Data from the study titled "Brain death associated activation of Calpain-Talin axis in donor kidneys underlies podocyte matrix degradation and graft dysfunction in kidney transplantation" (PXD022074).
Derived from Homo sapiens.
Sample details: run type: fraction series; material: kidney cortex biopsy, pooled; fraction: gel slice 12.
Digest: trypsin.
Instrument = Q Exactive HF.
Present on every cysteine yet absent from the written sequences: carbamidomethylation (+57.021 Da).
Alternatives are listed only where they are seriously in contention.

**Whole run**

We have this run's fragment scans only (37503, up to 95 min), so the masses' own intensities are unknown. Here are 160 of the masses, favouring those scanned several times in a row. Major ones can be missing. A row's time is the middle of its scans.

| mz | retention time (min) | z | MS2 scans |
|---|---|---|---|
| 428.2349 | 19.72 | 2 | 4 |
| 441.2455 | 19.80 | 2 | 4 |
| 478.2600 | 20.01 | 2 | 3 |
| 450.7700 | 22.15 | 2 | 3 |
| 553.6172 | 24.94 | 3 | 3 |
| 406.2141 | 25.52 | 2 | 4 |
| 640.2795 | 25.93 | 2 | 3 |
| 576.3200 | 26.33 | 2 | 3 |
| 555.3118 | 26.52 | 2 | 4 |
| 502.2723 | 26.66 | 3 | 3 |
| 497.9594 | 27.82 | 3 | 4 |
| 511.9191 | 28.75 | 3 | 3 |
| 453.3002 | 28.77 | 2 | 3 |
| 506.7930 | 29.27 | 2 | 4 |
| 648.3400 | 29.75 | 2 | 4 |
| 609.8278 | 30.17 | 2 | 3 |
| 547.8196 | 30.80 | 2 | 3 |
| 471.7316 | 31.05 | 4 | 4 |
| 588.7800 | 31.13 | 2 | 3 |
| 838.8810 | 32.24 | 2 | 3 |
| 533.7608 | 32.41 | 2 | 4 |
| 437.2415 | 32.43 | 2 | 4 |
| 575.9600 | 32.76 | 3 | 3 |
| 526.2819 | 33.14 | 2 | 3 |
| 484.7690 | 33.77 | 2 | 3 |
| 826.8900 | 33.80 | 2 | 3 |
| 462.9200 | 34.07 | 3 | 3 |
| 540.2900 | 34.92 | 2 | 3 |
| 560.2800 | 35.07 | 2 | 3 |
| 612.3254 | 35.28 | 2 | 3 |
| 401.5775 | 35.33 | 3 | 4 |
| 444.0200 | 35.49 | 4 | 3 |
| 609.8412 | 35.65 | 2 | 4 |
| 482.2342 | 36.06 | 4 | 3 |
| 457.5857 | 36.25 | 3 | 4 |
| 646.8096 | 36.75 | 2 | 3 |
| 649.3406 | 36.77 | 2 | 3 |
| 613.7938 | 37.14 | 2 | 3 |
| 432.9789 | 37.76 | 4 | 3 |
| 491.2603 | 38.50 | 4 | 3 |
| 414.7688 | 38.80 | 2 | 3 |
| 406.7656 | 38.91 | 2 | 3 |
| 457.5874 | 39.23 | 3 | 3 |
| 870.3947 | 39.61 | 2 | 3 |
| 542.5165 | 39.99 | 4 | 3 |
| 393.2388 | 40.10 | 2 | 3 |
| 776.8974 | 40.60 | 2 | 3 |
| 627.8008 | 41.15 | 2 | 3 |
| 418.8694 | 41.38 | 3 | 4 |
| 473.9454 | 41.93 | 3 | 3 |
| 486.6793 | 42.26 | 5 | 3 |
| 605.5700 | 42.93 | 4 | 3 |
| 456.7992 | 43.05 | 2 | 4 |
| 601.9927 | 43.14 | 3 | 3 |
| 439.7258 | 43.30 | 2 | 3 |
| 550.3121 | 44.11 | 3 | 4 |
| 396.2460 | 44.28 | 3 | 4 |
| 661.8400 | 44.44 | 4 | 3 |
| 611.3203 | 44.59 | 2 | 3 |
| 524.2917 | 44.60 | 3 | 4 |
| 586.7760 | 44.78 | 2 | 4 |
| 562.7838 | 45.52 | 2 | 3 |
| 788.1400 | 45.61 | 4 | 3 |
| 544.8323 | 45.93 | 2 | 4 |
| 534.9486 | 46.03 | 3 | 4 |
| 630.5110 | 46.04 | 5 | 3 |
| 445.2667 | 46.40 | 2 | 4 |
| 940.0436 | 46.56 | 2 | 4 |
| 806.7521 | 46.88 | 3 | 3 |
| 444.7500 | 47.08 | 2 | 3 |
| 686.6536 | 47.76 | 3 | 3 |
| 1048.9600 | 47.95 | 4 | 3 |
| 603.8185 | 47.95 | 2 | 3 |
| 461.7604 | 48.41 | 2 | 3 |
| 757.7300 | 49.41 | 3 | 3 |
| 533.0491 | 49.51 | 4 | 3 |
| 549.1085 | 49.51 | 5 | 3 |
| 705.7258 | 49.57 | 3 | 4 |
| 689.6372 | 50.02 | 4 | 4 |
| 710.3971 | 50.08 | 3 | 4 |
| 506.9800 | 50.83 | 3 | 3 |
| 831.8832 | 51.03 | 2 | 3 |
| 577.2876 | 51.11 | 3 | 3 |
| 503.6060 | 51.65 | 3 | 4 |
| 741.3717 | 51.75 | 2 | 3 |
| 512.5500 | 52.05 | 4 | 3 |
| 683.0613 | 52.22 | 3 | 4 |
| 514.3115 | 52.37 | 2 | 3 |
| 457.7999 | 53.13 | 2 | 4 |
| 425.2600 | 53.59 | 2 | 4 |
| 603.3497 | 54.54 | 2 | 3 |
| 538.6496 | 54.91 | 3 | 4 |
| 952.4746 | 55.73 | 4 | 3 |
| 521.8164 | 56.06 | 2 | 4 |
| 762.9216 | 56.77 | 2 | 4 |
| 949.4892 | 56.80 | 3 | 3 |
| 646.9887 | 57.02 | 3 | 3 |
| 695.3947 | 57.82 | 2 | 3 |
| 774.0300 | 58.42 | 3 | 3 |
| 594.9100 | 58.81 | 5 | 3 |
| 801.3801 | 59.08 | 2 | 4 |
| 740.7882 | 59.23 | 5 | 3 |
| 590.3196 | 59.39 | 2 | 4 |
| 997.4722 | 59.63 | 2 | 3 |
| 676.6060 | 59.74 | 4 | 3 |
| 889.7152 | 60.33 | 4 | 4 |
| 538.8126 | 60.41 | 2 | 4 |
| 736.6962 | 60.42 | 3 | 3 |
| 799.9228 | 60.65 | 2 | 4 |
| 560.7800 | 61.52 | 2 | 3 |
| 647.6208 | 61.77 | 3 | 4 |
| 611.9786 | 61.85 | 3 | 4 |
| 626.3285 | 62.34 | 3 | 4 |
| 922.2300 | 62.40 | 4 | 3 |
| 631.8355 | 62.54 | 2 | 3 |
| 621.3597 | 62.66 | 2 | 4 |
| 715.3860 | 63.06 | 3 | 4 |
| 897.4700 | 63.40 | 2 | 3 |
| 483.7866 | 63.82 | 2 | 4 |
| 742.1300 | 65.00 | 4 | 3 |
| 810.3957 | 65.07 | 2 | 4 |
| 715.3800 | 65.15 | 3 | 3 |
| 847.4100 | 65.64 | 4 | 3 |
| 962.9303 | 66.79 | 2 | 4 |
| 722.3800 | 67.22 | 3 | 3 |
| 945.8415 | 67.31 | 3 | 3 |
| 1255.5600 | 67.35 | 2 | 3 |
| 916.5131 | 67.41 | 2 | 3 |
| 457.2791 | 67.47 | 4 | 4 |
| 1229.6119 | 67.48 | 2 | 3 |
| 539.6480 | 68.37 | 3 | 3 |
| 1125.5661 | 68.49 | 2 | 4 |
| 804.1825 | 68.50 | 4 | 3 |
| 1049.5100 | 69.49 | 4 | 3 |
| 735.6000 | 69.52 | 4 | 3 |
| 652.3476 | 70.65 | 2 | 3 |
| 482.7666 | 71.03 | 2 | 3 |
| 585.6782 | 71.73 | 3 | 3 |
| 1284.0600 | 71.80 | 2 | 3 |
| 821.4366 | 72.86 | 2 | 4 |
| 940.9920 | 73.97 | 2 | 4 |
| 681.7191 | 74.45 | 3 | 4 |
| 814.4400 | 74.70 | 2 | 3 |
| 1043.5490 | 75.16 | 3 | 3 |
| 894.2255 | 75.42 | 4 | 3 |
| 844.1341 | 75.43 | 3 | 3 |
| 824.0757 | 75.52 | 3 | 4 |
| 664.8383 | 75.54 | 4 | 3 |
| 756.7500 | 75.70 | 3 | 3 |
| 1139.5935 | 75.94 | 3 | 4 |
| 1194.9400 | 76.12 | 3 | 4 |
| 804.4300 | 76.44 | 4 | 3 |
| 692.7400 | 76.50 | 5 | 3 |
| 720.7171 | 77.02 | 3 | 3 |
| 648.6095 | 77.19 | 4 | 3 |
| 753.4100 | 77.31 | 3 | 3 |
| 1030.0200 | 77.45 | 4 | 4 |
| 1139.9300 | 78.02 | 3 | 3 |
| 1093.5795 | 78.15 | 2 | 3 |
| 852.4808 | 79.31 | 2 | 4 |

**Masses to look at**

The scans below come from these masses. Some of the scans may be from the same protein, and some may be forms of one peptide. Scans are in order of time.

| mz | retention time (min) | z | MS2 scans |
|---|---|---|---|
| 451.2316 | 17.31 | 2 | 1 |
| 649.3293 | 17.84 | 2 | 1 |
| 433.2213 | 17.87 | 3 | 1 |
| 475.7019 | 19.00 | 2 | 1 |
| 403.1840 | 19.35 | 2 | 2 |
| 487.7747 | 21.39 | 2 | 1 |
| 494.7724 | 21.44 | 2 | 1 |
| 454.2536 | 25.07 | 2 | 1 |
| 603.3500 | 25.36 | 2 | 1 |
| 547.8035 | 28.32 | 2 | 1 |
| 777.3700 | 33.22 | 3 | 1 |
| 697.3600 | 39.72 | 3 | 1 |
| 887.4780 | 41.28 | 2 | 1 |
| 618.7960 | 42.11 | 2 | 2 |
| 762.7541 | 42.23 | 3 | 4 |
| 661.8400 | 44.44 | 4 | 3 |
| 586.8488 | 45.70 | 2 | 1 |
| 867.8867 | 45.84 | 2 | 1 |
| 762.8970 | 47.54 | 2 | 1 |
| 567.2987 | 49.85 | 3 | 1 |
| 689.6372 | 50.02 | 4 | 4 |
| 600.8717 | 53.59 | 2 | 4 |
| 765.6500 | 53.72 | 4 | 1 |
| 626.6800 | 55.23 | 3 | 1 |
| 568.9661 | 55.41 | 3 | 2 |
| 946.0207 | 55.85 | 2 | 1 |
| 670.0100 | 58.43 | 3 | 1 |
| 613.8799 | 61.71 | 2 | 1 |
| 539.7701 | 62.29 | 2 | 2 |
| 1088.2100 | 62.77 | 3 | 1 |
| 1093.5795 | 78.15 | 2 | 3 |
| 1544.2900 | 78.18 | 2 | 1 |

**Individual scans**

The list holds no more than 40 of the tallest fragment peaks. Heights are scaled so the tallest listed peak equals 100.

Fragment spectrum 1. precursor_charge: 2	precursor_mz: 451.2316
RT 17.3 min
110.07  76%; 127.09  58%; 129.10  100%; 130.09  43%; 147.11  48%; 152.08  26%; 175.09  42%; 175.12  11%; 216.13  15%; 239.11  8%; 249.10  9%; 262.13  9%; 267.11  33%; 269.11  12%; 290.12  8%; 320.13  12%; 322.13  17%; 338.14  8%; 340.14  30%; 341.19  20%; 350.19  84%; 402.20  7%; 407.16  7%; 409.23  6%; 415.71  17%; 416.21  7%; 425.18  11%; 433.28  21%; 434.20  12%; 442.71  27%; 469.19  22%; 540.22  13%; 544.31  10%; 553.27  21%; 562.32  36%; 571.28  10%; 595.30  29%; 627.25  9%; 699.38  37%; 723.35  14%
Proposed peptide: AMHEASKK
Match probability: 99%
Source protein: Myc box-dependent-interacting protein 1 (BIN1, O00499)
Peak assignments: 110.07 Imm-H; 129.10 y1-H2O; 130.09 y1-NH3; 147.11 y1; 175.09 a2; 216.13 internal SK; 239.11 internal HE-CO; 249.10 internal HE-H2O; 267.11 internal HE; 269.11 internal MH; 320.13 internal HEA-H2O; 322.13 b3-H2O; 338.14 internal HEA; 340.14 b3; 341.19 y6-H2O(2+); 350.19 y6(2+); 415.71 y7(2+); 416.21 internal EASK; 425.18 internal HEAS; 433.28 y4; 469.19 b4; 540.22 b5; 544.31 y5-H2O; 562.32 y5; 627.25 b6; 699.38 y6

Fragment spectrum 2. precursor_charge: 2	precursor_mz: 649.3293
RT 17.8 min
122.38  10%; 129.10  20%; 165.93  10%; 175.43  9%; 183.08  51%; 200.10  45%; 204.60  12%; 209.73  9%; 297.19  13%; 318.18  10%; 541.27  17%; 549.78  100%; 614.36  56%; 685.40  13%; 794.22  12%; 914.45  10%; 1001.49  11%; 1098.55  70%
Proposed peptide: AQPSDNAPAKGNK
Match probability: 90%
Source protein: Myc box-dependent-interacting protein 1 (BIN1, O00499)
Peak assignments: 129.10 y1-H2O; 183.08 b2-NH3; 200.10 b2; 297.19 internal PAK; 318.18 y3; 541.27 y11-NH3(2+); 549.78 y11(2+); 614.36 y6; 685.40 y7; 1001.49 y10; 1098.55 y11

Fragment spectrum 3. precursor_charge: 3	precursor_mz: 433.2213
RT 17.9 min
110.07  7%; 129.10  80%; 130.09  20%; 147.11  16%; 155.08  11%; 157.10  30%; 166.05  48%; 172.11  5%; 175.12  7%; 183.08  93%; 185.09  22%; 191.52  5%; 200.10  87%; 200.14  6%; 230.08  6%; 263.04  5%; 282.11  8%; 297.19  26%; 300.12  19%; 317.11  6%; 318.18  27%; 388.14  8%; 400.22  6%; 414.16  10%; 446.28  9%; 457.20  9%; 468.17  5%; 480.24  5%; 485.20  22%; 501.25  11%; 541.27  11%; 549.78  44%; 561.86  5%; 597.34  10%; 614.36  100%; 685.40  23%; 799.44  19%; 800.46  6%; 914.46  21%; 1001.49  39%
The same neutral mass as scan 2, in a different charge state and at about the same time. Shared peaks include scan 2's b2, y3, y6, y7, y10 and y11(2+).
Proposed peptide: AQPSDNAPAKGNK
Match probability: 99%
Source protein: Myc box-dependent-interacting protein 1 (BIN1, O00499)
Peak assignments: 129.10 y1-H2O; 130.09 y1-NH3; 147.11 y1; 157.10 internal PS-CO; 172.11 a2; 183.08 b2-NH3; 185.09 internal PS; 200.10 b2; 230.08 internal DN; 282.11 internal PSD-H2O; 297.19 internal PAK; 300.12 internal PSD; 317.11 internal SDN; 318.18 y3; 388.14 internal SDNA; 400.22 y8(2+); 414.16 internal PSDN; 446.28 y4; 485.20 internal PSDNA; 501.25 y10(2+); 541.27 y11-NH3(2+); 549.78 y11(2+); 597.34 y6-NH3; 614.36 y6; 685.40 y7; 799.44 y8; 914.46 y9; 1001.49 y10

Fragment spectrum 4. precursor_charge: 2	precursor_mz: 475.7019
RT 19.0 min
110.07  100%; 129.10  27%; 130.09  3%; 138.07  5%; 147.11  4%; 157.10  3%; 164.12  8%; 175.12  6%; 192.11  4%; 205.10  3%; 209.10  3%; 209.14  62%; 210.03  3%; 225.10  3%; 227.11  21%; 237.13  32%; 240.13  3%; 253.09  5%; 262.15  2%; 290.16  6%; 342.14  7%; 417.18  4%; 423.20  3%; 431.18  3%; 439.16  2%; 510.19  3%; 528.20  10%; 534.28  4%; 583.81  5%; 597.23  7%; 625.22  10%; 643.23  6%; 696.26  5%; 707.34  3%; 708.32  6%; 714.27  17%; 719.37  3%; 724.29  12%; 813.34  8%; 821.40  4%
Proposed peptide: HVADGEDHA
Match probability: 99%
Source protein: Lysosomal acid phosphatase (ACP2, P11117)
Peak assignments: 110.07 Imm-H; 209.10 y2-H2O; 209.14 a2; 225.10 internal DH-CO; 227.11 y2; 237.13 b2; 253.09 internal DH; 290.16 b3-H2O; 342.14 y3; 423.20 b4; 431.18 b8(2+); 439.16 internal GEDH; 510.19 y5-H2O; 528.20 y5; 625.22 y6-H2O; 643.23 y6; 696.26 y7-H2O; 714.27 y7; 724.29 b7; 813.34 y8

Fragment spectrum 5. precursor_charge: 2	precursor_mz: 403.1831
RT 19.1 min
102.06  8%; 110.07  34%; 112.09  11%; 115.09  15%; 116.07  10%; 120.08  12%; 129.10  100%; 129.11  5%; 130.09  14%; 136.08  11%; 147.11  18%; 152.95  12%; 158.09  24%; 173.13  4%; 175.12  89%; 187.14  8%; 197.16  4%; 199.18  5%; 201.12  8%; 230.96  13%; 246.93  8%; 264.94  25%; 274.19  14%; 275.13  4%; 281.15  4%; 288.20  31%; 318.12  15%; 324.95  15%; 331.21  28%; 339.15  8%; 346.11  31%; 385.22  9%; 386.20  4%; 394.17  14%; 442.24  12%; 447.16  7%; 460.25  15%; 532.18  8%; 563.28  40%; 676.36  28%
Proposed peptide: ACNEGVR
Match probability: 90%
Source protein: Ephexin-1 (NGEF, Q8N5V2)
Peak assignments: 102.06 Imm-E; 112.09 Imm-R-NH3; 129.11 Imm-R; 158.09 y1-NH3; 175.12 y1; 274.19 y2; 318.12 a3; 331.21 y3; 346.11 b3; 442.24 y4-H2O; 460.25 y4; 532.18 b5

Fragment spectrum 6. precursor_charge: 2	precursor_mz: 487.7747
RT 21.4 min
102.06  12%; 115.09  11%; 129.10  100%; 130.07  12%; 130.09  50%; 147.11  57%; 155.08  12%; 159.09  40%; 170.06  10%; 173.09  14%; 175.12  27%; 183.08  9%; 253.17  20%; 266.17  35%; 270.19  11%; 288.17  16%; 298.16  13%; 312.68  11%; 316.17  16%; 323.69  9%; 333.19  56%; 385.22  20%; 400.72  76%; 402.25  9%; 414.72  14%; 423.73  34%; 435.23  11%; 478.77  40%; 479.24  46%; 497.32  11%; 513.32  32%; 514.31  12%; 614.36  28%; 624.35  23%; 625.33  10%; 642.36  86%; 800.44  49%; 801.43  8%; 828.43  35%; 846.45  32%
Proposed peptide: LRDKEWK
Match probability: 99%
Source protein: Acyl-coenzyme A synthetase ACSM2B, mitochondrial (ACSM2B, Q68CK6) (or a close relative)
Peak assignments: 102.06 Imm-E; 129.10 y1-H2O; 130.09 y1-NH3; 147.11 y1; 159.09 Imm-W; 253.17 b2-NH3; 270.19 b2; 312.68 b5-H2O(2+); 316.17 y2-NH3; 333.19 y2; 385.22 b3; 414.72 b6(2+); 478.77 precursor-H2O(2+); 513.32 b4; 614.36 a5; 624.35 b5-H2O; 625.33 b5-NH3; 642.36 b5; 800.44 a6; 828.43 b6

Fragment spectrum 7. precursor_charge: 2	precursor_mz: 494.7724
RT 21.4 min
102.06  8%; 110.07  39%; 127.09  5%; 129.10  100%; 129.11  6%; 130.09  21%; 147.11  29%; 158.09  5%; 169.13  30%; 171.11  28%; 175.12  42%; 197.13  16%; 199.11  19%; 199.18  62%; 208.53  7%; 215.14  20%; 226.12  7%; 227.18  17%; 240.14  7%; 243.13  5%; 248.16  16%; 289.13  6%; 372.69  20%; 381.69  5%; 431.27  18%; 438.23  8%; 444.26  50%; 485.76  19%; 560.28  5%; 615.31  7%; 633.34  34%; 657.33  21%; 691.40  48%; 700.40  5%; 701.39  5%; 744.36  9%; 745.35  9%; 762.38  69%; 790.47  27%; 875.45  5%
Proposed peptide: LLESDKQR
Match probability: 90%
Source protein: Syntaxin-binding protein 4 (STXBP4, Q6ZWJ1)
Peak assignments: 102.06 Imm-E; 129.11 Imm-R; 158.09 y1-NH3; 175.12 y1; 199.18 a2; 227.18 b2; 372.69 y6-H2O(2+); 381.69 y6(2+); 431.27 y3; 438.23 y7(2+); 485.76 precursor-H2O(2+); 615.31 y5-H2O; 633.34 y5; 744.36 y6-H2O; 745.35 y6-NH3; 762.38 y6; 875.45 y7

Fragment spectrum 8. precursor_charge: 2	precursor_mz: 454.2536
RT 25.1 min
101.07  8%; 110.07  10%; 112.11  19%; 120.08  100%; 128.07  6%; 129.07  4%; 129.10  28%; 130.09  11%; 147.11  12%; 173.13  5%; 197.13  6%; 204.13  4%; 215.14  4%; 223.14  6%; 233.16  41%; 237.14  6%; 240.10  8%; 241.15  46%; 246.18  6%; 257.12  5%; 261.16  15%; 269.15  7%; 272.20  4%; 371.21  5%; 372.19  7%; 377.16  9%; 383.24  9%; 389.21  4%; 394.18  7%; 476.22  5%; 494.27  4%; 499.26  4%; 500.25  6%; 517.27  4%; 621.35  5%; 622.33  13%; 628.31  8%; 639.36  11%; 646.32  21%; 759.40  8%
Proposed peptide: (+26.02)-ELQQHVK
Match probability: 85%
Close rivals: other 15%
Source protein: Acyl-coenzyme A synthetase ACSM2B, mitochondrial (ACSM2B, Q68CK6) (or a close relative)
Peak assignments: 101.07 Imm-Q; 110.07 Imm-H; 128.07 a1; 129.10 y1-H2O; 130.09 y1-NH3; 147.11 y1; 241.15 a2; 246.18 y2; 269.15 b2; 383.24 y3; 394.18 internal QQH; 494.27 y4-NH3; 622.33 y5-NH3; 639.36 y5

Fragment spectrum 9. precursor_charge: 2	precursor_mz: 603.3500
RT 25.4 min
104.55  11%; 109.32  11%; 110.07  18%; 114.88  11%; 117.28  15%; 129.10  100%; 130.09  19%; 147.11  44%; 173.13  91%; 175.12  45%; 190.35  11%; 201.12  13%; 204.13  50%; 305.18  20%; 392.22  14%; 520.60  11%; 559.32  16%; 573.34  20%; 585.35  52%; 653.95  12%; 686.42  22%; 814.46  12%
Proposed peptide: TRTTILQSTGK
Match probability: 90%
Source protein: Parafibromin (CDC73, Q6P1J9)
Peak assignments: 129.10 y1-H2O; 130.09 y1-NH3; 147.11 y1; 204.13 y2; 305.18 y3; 392.22 y4; 573.34 b5; 686.42 b6; 814.46 b7

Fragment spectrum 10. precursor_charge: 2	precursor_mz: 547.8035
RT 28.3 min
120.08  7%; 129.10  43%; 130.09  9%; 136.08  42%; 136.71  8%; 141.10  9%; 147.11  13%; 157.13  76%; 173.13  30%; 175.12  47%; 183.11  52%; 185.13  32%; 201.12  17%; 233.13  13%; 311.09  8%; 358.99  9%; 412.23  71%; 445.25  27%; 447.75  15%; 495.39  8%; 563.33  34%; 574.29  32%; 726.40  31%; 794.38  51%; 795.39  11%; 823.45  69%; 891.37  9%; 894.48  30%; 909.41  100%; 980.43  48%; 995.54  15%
Proposed peptide: VTAPYKYPR
Match probability: 99%
Source protein: Acyl-coenzyme A synthetase ACSM2B, mitochondrial (ACSM2B, Q68CK6) (or a close relative)
Peak assignments: 136.08 Imm-Y; 173.13 a2; 175.12 y1; 183.11 b2-H2O; 201.12 b2; 412.23 b7(2+); 447.75 y7(2+); 563.33 y4; 726.40 y5; 823.45 b7; 894.48 y7; 995.54 y8

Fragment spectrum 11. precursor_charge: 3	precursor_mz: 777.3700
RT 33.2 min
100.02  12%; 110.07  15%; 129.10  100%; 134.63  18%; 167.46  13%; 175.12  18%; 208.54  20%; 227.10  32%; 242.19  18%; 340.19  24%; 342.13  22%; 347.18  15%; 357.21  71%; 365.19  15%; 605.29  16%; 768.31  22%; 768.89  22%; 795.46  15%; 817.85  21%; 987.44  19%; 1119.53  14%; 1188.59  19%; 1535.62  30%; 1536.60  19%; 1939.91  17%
Proposed peptide: KLDPEIVPEEKDCGDAEGNSK
Match probability: 90%
Source protein: mRNA cap guanine-N(7) methyltransferase (RNMT, O43148)
Peak assignments: 129.10 y1-H2O; 242.19 b2; 340.19 b3-NH3; 342.13 internal DPE; 357.21 b3; 605.29 y6; 768.31 y14(2+); 795.46 b7; 817.85 y15(2+); 987.44 y18(2+); 1535.62 y14

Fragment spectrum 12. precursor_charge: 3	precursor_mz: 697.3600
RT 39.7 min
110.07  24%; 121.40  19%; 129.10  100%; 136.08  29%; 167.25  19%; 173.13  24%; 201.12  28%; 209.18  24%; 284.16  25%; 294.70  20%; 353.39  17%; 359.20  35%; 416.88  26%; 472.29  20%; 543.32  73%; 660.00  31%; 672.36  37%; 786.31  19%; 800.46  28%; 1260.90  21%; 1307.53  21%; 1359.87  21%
Proposed peptide: LSTVEHMTVYEKEAIPSR
Match probability: 90%
Source protein: Glycerophosphocholine cholinephosphodiesterase ENPP6 (ENPP6, Q6UWR7)
Peak assignments: 110.07 Imm-H; 136.08 Imm-Y; 173.13 a2; 201.12 b2; 284.16 b3-H2O; 359.20 y3; 472.29 y4; 543.32 y5; 672.36 y6; 800.46 y7

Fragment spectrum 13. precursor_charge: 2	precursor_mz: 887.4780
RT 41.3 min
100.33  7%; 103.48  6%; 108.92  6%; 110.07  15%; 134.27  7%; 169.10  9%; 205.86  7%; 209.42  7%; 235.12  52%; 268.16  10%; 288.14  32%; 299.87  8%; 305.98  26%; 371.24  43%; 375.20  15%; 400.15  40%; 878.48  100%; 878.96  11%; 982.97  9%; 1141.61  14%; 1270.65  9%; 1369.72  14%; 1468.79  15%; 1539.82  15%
Proposed peptide: HPAVVETAVISSPDPVR
Match probability: 90%
Source protein: Acyl-coenzyme A synthetase ACSM2B, mitochondrial (ACSM2B, Q68CK6) (or a close relative)
Peak assignments: 110.07 Imm-H; 169.10 internal PA; 235.12 b2; 268.16 internal PAV; 288.14 b3-H2O; 371.24 y3; 878.48 precursor-H2O(2+); 878.96 precursor-NH3(2+); 1141.61 y11; 1270.65 y12; 1369.72 y13; 1468.79 y14; 1539.82 y15

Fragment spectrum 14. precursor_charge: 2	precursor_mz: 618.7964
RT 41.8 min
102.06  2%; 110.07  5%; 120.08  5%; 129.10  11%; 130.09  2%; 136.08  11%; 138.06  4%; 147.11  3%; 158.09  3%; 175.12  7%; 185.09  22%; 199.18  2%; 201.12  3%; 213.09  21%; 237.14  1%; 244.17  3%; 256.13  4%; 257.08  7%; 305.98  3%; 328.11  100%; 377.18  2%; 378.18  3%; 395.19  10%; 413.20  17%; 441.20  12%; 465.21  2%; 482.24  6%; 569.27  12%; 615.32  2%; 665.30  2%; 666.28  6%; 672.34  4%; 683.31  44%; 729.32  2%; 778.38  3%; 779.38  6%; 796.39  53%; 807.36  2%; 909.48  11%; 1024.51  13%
Proposed peptide: (+26.02)-ADDIINSSGYR
Match probability: 85%
Close rivals: other 15%
Source protein: Acyl-coenzyme A synthetase ACSM2B, mitochondrial (ACSM2B, Q68CK6)
Peak assignments: 136.08 Imm-Y; 158.09 y1-NH3; 175.12 y1; 185.09 a2; 213.09 b2; 328.11 b3; 378.18 y3-NH3; 413.20 a4; 441.20 b4; 465.21 y4-NH3; 482.24 y4; 569.27 y5; 665.30 y6-H2O; 666.28 y6-NH3; 683.31 y6; 778.38 y7-H2O; 796.39 y7; 909.48 y8; 1024.51 y9

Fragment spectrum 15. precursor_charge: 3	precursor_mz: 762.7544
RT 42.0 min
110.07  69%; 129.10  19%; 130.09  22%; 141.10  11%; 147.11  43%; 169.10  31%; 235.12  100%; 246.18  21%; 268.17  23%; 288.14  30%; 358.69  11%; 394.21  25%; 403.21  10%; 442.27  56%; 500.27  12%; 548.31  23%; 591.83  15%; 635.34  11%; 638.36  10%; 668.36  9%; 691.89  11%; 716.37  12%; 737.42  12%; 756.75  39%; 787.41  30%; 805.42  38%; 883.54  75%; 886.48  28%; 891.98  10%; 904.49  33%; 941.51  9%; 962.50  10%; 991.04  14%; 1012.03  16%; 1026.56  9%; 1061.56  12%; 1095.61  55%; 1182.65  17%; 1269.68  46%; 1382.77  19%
Proposed peptide: HPAVVETAVISSPDPVRGEVVK
Match probability: 99%
Source protein: Acyl-coenzyme A synthetase ACSM2B, mitochondrial (ACSM2B, Q68CK6) (or a close relative)
Peak assignments: 110.07 Imm-H; 129.10 y1-H2O; 130.09 y1-NH3; 141.10 internal PA-CO; 147.11 y1; 169.10 internal PA; 235.12 b2; 246.18 y2; 268.17 internal PAV; 288.14 b3-H2O; 358.69 b7-H2O(2+); 394.21 b8-H2O(2+); 403.21 b8(2+); 442.27 y8(2+); 548.31 y10(2+); 591.83 y11(2+); 635.34 y12(2+); 638.36 internal PVRGEV; 691.89 y13(2+); 716.37 b7-H2O; 756.75 precursor-H2O(3+); 787.41 b8-H2O; 805.42 b8; 883.54 y8; 886.48 b9-H2O; 891.98 y17(2+); 904.49 b9; 941.51 y18(2+); 962.50 b19-H2O(2+); 991.04 y19(2+); 1012.03 b20-H2O(2+); 1026.56 y20(2+); 1061.56 b21-H2O(2+); 1095.61 y10; 1182.65 y11; 1269.68 y12; 1382.77 y13

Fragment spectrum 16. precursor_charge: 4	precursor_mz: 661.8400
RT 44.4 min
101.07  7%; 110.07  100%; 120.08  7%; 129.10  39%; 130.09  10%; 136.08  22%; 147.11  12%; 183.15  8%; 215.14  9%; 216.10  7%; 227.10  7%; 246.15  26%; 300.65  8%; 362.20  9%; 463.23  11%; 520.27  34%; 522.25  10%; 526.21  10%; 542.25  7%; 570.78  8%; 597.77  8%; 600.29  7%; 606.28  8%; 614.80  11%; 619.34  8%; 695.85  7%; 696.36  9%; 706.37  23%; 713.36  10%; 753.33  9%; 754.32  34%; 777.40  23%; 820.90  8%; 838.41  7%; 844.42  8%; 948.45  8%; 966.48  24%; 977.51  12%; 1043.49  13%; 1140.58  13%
Proposed peptide: IPEVHHISQ(+0.98)DPLHYSIASVSASQK
Match probability: 50%
Close rivals: IPEVHHISQDPLHYSIASVSASQK with an M+1 precursor 30%; other 20%
Either deamidation, or the instrument picked a heavier isotope.
Source protein: D-glutamate cyclase, mitochondrial (DGLUCY, Q7Z3D6), if the peptide is right
Peak assignments, taking the likeliest candidate: 101.07 Imm-Q; 110.07 Imm-H; 129.10 y1-H2O; 130.09 y1-NH3; 136.08 Imm-Y; 147.11 y1; 183.15 a2; 216.10 internal SQ; 227.10 internal PE; 362.20 y3; 463.23 internal PEVH; 520.27 y5; 600.29 internal PEVHH; 619.34 y6; 706.37 y7; 713.36 b6; 777.40 y8; 844.42 y23(3+); 966.48 y18(2+); 977.51 y10; 1140.58 y11

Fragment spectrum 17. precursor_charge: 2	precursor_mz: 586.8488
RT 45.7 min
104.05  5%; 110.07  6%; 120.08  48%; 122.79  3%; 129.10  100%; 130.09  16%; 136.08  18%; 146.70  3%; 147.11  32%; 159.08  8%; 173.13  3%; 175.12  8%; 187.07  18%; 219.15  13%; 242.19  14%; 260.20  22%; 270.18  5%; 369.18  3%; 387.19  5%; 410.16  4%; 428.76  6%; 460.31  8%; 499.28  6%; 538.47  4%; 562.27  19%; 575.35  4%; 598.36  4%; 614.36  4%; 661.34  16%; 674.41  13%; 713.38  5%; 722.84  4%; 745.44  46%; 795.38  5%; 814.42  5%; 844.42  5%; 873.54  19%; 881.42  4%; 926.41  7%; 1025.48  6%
Proposed peptide: DALKAVDTVLK
Match probability: 99%
Source protein: Glycerophosphocholine cholinephosphodiesterase ENPP6 (ENPP6, Q6UWR7)
Peak assignments: 129.10 y1-H2O; 130.09 y1-NH3; 147.11 y1; 159.08 a2; 187.07 b2; 242.19 y2-H2O; 260.20 y2; 387.19 internal AVDT; 428.76 y8-NH3(2+); 460.31 y4; 499.28 b5; 598.36 b6; 674.41 y6; 713.38 b7; 745.44 y7; 814.42 b8; 873.54 y8

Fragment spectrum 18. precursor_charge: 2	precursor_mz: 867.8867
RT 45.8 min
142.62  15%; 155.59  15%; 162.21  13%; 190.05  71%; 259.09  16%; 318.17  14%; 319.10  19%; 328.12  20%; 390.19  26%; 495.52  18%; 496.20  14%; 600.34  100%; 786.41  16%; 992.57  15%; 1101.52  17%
Proposed peptide: (+42.01)-M(+15.99)EESVNQMQPLNEK
Match probability: 90%
Source protein: RNA-binding protein RO60 (RO60, P10155)
Peak assignments: 190.05 b1; 259.09 internal EE; 319.10 b2; 390.19 y3; 600.34 y5; 1101.52 y9

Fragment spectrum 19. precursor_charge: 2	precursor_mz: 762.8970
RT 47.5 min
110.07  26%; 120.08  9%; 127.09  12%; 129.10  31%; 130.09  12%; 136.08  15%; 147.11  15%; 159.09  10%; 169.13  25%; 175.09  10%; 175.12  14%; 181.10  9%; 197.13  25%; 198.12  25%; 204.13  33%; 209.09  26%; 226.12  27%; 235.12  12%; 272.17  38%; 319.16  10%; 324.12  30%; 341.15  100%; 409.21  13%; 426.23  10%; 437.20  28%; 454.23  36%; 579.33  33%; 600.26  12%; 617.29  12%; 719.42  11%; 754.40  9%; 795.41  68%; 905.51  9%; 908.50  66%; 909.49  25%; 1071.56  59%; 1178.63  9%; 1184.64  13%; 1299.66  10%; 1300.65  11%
Proposed peptide: (+26.02)-QADLYISEGLHPR
Match probability: 75%
Close rivals: other 25%
Source protein: T-complex protein 1 subunit zeta (CCT6A, P40227) (or a close relative), if the peptide is right
Peak assignments: 110.07 Imm-H; 127.09 a1; 136.08 Imm-Y; 175.12 y1; 198.12 a2; 209.09 b2-NH3; 226.12 b2; 235.12 internal HP; 272.17 y2; 324.12 b3-NH3; 341.15 b3; 426.23 a4; 437.20 b4-NH3; 454.23 b4; 579.33 y5; 600.26 b5-NH3; 617.29 b5; 795.41 y7; 908.50 y8; 1071.56 y9; 1184.64 y10; 1299.66 y11

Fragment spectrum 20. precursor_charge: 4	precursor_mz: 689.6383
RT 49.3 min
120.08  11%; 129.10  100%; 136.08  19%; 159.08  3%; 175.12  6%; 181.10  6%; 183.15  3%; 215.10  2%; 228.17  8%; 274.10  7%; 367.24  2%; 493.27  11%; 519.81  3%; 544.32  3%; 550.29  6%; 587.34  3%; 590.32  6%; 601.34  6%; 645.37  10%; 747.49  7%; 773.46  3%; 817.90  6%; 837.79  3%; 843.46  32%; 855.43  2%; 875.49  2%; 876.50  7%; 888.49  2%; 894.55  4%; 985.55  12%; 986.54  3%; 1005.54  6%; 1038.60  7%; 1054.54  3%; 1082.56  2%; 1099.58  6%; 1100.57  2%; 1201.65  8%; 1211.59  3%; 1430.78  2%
Proposed peptide: VKPIRPIGIFSGYVENPDKTAANIR
Match probability: 90%
Source protein: Acyl-coenzyme A synthetase ACSM2B, mitochondrial (ACSM2B, Q68CK6)
Peak assignments: 120.08 Imm-F; 136.08 Imm-Y; 175.12 y1; 228.17 b2; 493.27 y9(2+); 544.32 y5; 550.29 y10(2+); 645.37 y6; 773.46 y7; 817.90 y15(2+); 843.46 y23(3+); 888.49 y8; 985.55 y9; 1082.56 y10-NH3; 1099.58 y10; 1211.59 y11-NH3

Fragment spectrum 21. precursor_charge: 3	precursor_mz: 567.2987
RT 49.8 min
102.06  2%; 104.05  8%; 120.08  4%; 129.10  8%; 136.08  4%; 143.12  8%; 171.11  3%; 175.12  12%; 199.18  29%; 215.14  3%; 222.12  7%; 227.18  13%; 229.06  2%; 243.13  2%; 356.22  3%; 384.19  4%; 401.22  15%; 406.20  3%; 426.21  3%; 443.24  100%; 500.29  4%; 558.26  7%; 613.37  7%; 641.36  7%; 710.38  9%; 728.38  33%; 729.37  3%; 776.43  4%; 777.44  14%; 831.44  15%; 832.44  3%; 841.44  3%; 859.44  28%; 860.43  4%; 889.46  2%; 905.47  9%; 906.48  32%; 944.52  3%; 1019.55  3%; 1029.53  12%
Proposed peptide: IRELESMIGIDPGNR
Match probability: 98%
Source protein: D-glutamate cyclase, mitochondrial (DGLUCY, Q7Z3D6)
Peak assignments: 102.06 Imm-E; 104.05 Imm-M; 143.12 internal IG-CO; 171.11 internal IG; 175.12 y1; 215.14 internal EL-CO; 222.12 y4(2+); 243.13 internal EL; 426.21 y4-NH3; 443.24 y4; 558.26 y5; 641.36 b5; 710.38 b6-H2O; 728.38 y7; 831.44 a7; 841.44 y8; 859.44 b7; 1029.53 b9
Another precursor seems to contribute: IIEYLVPER (2+, m/z 566.32): 227.18 b2; 356.22 b3; 401.22 y3; 500.29 y4; 613.37 y5; 776.43 y6; 905.47 y7

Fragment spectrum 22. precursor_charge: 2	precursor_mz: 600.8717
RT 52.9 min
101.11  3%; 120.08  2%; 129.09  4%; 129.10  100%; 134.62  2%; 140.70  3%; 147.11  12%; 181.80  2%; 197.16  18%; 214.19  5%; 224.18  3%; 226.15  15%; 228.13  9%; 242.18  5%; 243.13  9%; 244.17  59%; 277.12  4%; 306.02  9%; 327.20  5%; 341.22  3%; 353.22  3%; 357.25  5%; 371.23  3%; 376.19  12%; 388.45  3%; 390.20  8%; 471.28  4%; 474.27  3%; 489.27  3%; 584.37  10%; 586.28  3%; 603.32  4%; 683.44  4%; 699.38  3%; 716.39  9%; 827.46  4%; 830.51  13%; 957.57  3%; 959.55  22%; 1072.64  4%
Proposed peptide: KIEFVLNLPK
Match probability: 99%
Source protein: Acyl-coenzyme A synthetase ACSM2B, mitochondrial (ACSM2B, Q68CK6) (or a close relative)
Peak assignments: 101.11 a1; 120.08 Imm-F; 129.10 y1-H2O; 147.11 y1; 214.19 a2; 224.18 b2-H2O; 226.15 y2-H2O; 228.13 internal LN; 242.18 b2; 243.13 internal IE; 244.17 y2; 277.12 internal EF; 327.20 internal VLN; 341.22 internal LNL; 353.22 b3-H2O; 357.25 y3; 371.23 b3; 376.19 internal EFV; 390.20 internal IEF; 471.28 y4; 489.27 internal IEFV; 584.37 y5; 683.44 y6; 827.46 b7-NH3; 830.51 y7; 957.57 b8; 959.55 y8; 1072.64 y9

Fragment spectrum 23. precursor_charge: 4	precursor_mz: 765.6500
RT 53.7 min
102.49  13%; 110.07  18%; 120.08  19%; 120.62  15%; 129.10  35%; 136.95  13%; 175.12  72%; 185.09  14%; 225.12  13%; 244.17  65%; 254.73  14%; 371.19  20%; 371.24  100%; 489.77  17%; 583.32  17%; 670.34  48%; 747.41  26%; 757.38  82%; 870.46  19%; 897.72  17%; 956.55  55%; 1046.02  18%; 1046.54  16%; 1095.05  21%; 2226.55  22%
Proposed peptide: IGPSEVEN(+0.98)ALM(+15.99)KHPAVVETAVISSPDPVR
Match probability: 65%
Close rivals: IGPSEVENALM(+15.99)KHPAVVETAVISSPDPVR with an M+1 precursor 20%
Either deamidation, or the instrument picked a heavier isotope.
Source protein: Acyl-coenzyme A synthetase ACSM2B, mitochondrial (ACSM2B, Q68CK6)
Peak assignments, taking the likeliest candidate: 110.07 Imm-H; 175.12 y1; 185.09 internal PS; 371.24 y3; 583.32 b6; 670.34 y6; 757.38 y7; 870.46 y8; 1046.02 b20(2+)

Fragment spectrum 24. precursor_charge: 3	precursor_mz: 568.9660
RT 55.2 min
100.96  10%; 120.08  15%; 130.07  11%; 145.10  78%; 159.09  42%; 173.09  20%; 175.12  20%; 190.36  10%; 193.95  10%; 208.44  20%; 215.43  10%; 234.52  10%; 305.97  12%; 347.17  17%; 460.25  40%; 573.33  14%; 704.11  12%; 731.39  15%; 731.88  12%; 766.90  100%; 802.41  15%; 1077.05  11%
Proposed peptide: TAANIRGDFWLLGDR
Match probability: 99%
Source protein: Acyl-coenzyme A synthetase ACSM2B, mitochondrial (ACSM2B, Q68CK6) (or a close relative)
Peak assignments: 120.08 Imm-F; 145.10 a2; 159.09 Imm-W; 173.09 b2; 175.12 y1; 347.17 y3; 460.25 y4; 573.33 y5; 731.39 y12(2+); 766.90 y13(2+); 802.41 y14(2+)

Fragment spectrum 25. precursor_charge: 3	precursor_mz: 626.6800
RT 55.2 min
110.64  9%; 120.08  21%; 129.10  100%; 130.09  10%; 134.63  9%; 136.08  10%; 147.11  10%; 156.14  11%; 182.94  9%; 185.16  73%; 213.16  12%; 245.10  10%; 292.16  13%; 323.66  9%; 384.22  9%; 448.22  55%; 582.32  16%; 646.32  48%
Proposed peptide: LVEQYKLPFLPTPM(+15.99)GK with an M+1 precursor
Match probability: 70%
Close rivals: other 30%
Source protein: 2-hydroxyacyl-CoA lyase 1 (HACL1, Q9UJ83), if the peptide is right
Peak assignments: 120.08 Imm-F; 129.10 y1-H2O; 130.09 y1-NH3; 136.08 Imm-Y; 147.11 y1; 185.16 a2; 213.16 b2; 245.10 internal PM(+15.99); 292.16 internal YK; 323.66 y6(2+); 384.22 y4-CH4SO; 448.22 y4; 582.32 y6-CH4SO; 646.32 y6

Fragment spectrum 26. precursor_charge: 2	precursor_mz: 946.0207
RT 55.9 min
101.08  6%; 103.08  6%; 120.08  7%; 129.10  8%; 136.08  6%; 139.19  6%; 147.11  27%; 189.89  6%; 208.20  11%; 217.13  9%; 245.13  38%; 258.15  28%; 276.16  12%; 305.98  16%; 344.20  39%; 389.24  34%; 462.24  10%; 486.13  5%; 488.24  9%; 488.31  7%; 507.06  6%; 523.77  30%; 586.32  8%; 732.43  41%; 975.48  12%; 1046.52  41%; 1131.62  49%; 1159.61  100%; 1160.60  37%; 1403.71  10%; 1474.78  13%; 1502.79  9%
Proposed peptide: FSARPSSIEAIPFVIEK
Match probability: 99%
Source protein: 2-hydroxyacyl-CoA lyase 1 (HACL1, Q9UJ83)
Peak assignments: 120.08 Imm-F; 129.10 y1-H2O; 147.11 y1; 217.13 internal PF-CO; 245.13 internal PF; 258.15 y2-H2O; 276.16 y2; 344.20 internal PFV; 389.24 y3; 462.24 b4; 488.24 b9(2+); 488.31 y4; 523.77 b10(2+); 586.32 internal PFVIE; 732.43 y6; 975.48 b9; 1046.52 b10; 1131.62 a11; 1159.61 b11; 1403.71 b13; 1502.79 b14

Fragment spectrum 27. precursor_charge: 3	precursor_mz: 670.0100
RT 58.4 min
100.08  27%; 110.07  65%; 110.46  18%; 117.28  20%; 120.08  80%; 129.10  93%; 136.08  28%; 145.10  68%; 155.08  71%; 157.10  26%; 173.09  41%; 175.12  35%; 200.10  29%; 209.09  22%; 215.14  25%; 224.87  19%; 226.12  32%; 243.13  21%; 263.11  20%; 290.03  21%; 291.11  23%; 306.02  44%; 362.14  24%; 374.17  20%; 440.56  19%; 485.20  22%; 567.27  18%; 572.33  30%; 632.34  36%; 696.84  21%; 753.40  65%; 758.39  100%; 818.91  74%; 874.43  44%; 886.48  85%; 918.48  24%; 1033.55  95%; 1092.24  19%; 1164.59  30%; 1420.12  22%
Proposed peptide: ATAQMLEVMFKGEIFHR
Match probability: 99%
Source protein: Lipopolysaccharide-binding protein (LBP, P18428)
Peak assignments: 110.07 Imm-H; 120.08 Imm-F; 145.10 a2; 155.08 b2-H2O; 173.09 b2; 175.12 y1; 200.10 internal AQ; 215.14 internal LE-CO; 226.12 b3-H2O; 243.13 internal LE; 374.17 internal MLE; 572.33 y4; 632.34 y10(2+); 753.40 y12(2+); 758.39 y6; 818.91 y13(2+); 874.43 y14-NH3(2+); 886.48 y7; 918.48 y15(2+); 1033.55 y8; 1164.59 y9

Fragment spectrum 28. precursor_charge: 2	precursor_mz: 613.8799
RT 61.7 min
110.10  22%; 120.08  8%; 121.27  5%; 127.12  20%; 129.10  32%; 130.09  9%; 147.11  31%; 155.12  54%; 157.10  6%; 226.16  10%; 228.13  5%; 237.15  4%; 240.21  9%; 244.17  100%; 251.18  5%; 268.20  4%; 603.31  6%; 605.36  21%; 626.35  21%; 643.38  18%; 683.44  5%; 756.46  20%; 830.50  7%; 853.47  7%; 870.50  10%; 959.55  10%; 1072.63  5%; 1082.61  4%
Relative to scan 22, this peptide measures about 26.02 Da heavier. The peaks in common include scan 22's y1, y2, y6, y7, y8 and y9. Moved by the same mass: scan 22's b2 to 268.20.
Proposed peptide: (+26.02)-KIEFVLNLPK
Match probability: 90%
Source protein: Acyl-coenzyme A synthetase ACSM2B, mitochondrial (ACSM2B, Q68CK6) (or a close relative)
Peak assignments: 120.08 Imm-F; 127.12 a1; 129.10 y1-H2O; 130.09 y1-NH3; 147.11 y1; 155.12 b1; 226.16 y2-H2O; 228.13 internal LN; 240.21 a2; 244.17 y2; 251.18 b2-NH3; 268.20 b2; 605.36 precursor-NH3(2+); 626.35 b5-NH3; 643.38 b5; 683.44 y6; 756.46 b6; 830.50 y7; 853.47 b7-NH3; 870.50 b7; 959.55 y8; 1072.63 y9

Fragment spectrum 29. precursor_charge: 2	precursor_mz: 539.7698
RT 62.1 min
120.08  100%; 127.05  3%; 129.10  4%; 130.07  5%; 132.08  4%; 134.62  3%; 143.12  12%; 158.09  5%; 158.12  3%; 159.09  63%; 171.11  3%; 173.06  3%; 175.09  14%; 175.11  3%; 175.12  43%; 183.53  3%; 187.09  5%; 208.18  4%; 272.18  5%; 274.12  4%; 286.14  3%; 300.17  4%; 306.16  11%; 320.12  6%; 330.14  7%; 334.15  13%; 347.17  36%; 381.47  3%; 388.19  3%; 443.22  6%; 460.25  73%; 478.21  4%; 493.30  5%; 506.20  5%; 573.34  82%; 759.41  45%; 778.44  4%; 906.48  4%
Compared with scan 24, the neutral mass is about 626.35 Da lighter. Shared peaks include that scan's y1, y3, y4 and y5.
Proposed peptide: GDFWLLGDR
Match probability: 99%
Source protein: Acyl-coenzyme A synthetase ACSM2B, mitochondrial (ACSM2B, Q68CK6) (or a close relative)
Peak assignments: 120.08 Imm-F; 143.12 internal LG-CO; 158.09 y1-NH3; 159.09 Imm-W; 171.11 internal LG; 173.06 b2; 175.12 y1; 272.18 internal WL-CO; 286.14 internal LGD; 300.17 internal WL; 306.16 internal FW-CO; 320.12 b3; 330.14 y3-NH3; 334.15 internal FW; 347.17 y3; 443.22 y4-NH3; 460.25 y4; 478.21 a4; 506.20 b4; 573.34 y5; 759.41 y6; 906.48 y7

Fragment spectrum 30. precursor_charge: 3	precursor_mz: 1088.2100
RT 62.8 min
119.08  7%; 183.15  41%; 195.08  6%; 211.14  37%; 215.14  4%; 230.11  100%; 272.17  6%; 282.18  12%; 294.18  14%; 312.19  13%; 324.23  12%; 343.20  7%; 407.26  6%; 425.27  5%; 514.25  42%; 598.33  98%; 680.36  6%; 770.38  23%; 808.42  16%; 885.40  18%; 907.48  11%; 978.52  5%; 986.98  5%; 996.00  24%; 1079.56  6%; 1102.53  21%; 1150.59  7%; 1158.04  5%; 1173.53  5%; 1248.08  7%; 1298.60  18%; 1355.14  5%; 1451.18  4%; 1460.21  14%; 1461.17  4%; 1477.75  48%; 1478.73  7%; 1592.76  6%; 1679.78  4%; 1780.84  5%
Proposed peptide: TQIPILTYQGGSVEAAQAFLCKN(+0.98)GDPQTPR with an M+1 precursor
Match probability: 90%
Source protein: D-glutamate cyclase, mitochondrial (DGLUCY, Q7Z3D6)
Peak assignments: 183.15 internal IP-CO; 211.14 internal IP; 215.14 internal LT; 230.11 b2; 272.17 y2; 324.23 internal IPI; 343.20 b3; 425.27 internal PILT; 598.33 y5; 770.38 y7; 885.40 y8; 1102.53 y21(2+); 1158.04 y22-NH3(2+); 1173.53 y10; 1248.08 y23(2+); 1298.60 y24(2+); 1355.14 y25(2+); 1460.21 y27(2+)

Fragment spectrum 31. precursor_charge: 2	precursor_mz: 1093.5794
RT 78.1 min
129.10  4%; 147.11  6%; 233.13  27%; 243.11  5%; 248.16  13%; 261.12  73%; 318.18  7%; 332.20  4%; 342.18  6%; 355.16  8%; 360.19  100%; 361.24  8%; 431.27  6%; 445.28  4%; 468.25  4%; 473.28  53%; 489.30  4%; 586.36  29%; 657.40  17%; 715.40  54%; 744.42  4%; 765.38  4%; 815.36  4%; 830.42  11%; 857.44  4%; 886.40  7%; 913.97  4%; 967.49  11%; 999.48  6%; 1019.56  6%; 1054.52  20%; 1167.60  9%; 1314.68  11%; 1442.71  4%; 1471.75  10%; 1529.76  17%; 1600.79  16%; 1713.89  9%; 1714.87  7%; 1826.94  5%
Proposed peptide: (+42.01)-AFVILASQFLSHDPEQLTK
Match probability: 90%
Source protein: Acyl-coenzyme A synthetase ACSM2B, mitochondrial (ACSM2B, Q68CK6)
Peak assignments: 129.10 y1-H2O; 147.11 y1; 233.13 a2; 243.11 b2-H2O; 248.16 y2; 261.12 b2; 332.20 a3; 342.18 b3-H2O; 355.16 internal PEQ; 360.19 b3; 361.24 y3; 445.28 a4; 468.25 internal PEQL; 473.28 b4; 489.30 y4; 586.36 b5; 657.40 b6; 715.40 y6; 744.42 b7; 765.38 y13(2+); 830.42 y7; 857.44 y15(2+); 913.97 y16(2+); 967.49 y8; 1019.56 b9; 1054.52 y9; 1167.60 y10; 1314.68 y11; 1442.71 y12; 1471.75 b13; 1529.76 y13; 1600.79 y14; 1713.89 y15

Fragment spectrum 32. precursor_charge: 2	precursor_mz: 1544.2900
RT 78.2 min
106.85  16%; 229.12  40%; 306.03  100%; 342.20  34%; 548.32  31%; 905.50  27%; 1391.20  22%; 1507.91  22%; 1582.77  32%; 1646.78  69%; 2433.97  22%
Proposed peptide: DILLPFQGQLDSIPVSNPSCPM(+15.99)IPLYR with an M+1 precursor
Match probability: 50%
Close rivals: other 50%
Source protein: Carboxypeptidase M (CPM, P14384), if the peptide is right
Peak assignments: 229.12 b2; 342.20 b3; 548.32 y4; 905.50 y7

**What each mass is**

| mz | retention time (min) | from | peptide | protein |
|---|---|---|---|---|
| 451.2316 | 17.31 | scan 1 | AMHEASKK | BIN1 |
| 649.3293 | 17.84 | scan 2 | AQPSDNAPAKGNK | BIN1 |
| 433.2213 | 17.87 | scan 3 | AQPSDNAPAKGNK | BIN1 |
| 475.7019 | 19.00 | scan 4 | HVADGEDHA | ACP2 |
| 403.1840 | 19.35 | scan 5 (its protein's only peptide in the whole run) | ACNEGVR | NGEF (rests on one peptide) |
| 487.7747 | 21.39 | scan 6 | LRDKEWK | ACSM2B (or a close relative) |
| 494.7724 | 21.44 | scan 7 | LLESDKQR | STXBP4 |
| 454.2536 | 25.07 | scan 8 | (+26.02)-ELQQHVK | ACSM2B (or a close relative) |
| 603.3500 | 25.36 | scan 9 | TRTTILQSTGK | CDC73 |
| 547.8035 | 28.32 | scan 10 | VTAPYKYPR | ACSM2B (or a close relative) |
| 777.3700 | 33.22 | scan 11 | KLDPEIVPEEKDCGDAEGNSK | RNMT |
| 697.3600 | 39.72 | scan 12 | LSTVEHMTVYEKEAIPSR | ENPP6 |
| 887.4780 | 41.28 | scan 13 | HPAVVETAVISSPDPVR | ACSM2B (or a close relative) |
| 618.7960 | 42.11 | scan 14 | (+26.02)-ADDIINSSGYR | ACSM2B |
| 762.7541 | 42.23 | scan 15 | HPAVVETAVISSPDPVRGEVVK | ACSM2B (or a close relative) |
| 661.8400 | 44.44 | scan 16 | IPEVHHISQ(+0.98)DPLHYSIASVSASQK (uncertain) | DGLUCY, if the peptide is right |
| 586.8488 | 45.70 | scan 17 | DALKAVDTVLK | ENPP6 |
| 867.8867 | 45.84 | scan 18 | (+42.01)-M(+15.99)EESVNQMQPLNEK | RO60 |
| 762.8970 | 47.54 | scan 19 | (+26.02)-QADLYISEGLHPR (uncertain) | CCT6A (or a close relative), if the peptide is right |
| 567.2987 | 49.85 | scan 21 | IRELESMIGIDPGNR | DGLUCY |
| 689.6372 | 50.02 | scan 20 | VKPIRPIGIFSGYVENPDKTAANIR | ACSM2B |
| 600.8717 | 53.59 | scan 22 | KIEFVLNLPK | ACSM2B (or a close relative) |
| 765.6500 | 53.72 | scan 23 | IGPSEVEN(+0.98)ALM(+15.99)KHPAVVETAVISSPDPVR (uncertain) | ACSM2B |
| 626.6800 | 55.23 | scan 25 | LVEQYKLPFLPTPM(+15.99)GK with an M+1 precursor (uncertain) | HACL1, if the peptide is right |
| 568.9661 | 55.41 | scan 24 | TAANIRGDFWLLGDR | ACSM2B (or a close relative) |
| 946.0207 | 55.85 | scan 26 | FSARPSSIEAIPFVIEK | HACL1 |
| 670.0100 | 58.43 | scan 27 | ATAQMLEVMFKGEIFHR | LBP |
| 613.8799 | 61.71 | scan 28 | (+26.02)-KIEFVLNLPK | ACSM2B (or a close relative) |
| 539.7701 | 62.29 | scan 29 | GDFWLLGDR | ACSM2B (or a close relative) |
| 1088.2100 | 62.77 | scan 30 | TQIPILTYQGGSVEAAQAFLCKN(+0.98)GDPQTPR with an M+1 precursor | DGLUCY |
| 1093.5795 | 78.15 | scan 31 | (+42.01)-AFVILASQFLSHDPEQLTK | ACSM2B |
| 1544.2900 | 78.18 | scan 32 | DILLPFQGQLDSIPVSNPSCPM(+15.99)IPLYR with an M+1 precursor (uncertain) | CPM, if the peptide is right |

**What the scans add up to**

- Scans 1, 2 and 3: 2 peptides of Myc box-dependent-interacting protein 1 (BIN1, O00499). These scans cover residues 74-81 and 283-295 of its 593 residues.
- Scans 6, 8, 10, 13, 14, 15, 20, 22, 23, 24, 28, 29 and 31: 12 peptides of Acyl-coenzyme A synthetase ACSM2B, mitochondrial (ACSM2B, Q68CK6). These scans cover residues 414-447, 462-532, 534-552 and 563-569 of its 577 residues. 8 of the peptides could also come from a close relative.
- Scans 12 and 17: 2 peptides of Glycerophosphocholine cholinephosphodiesterase ENPP6 (ENPP6, Q6UWR7). These scans cover residues 208-218 and 290-307 of its 440 residues.
- Scans 21 and 30: 2 peptides of D-glutamate cyclase, mitochondrial (DGLUCY, Q7Z3D6). These scans cover residues 295-309 and 398-427 of its 616 residues. Scan 16 may belong here too.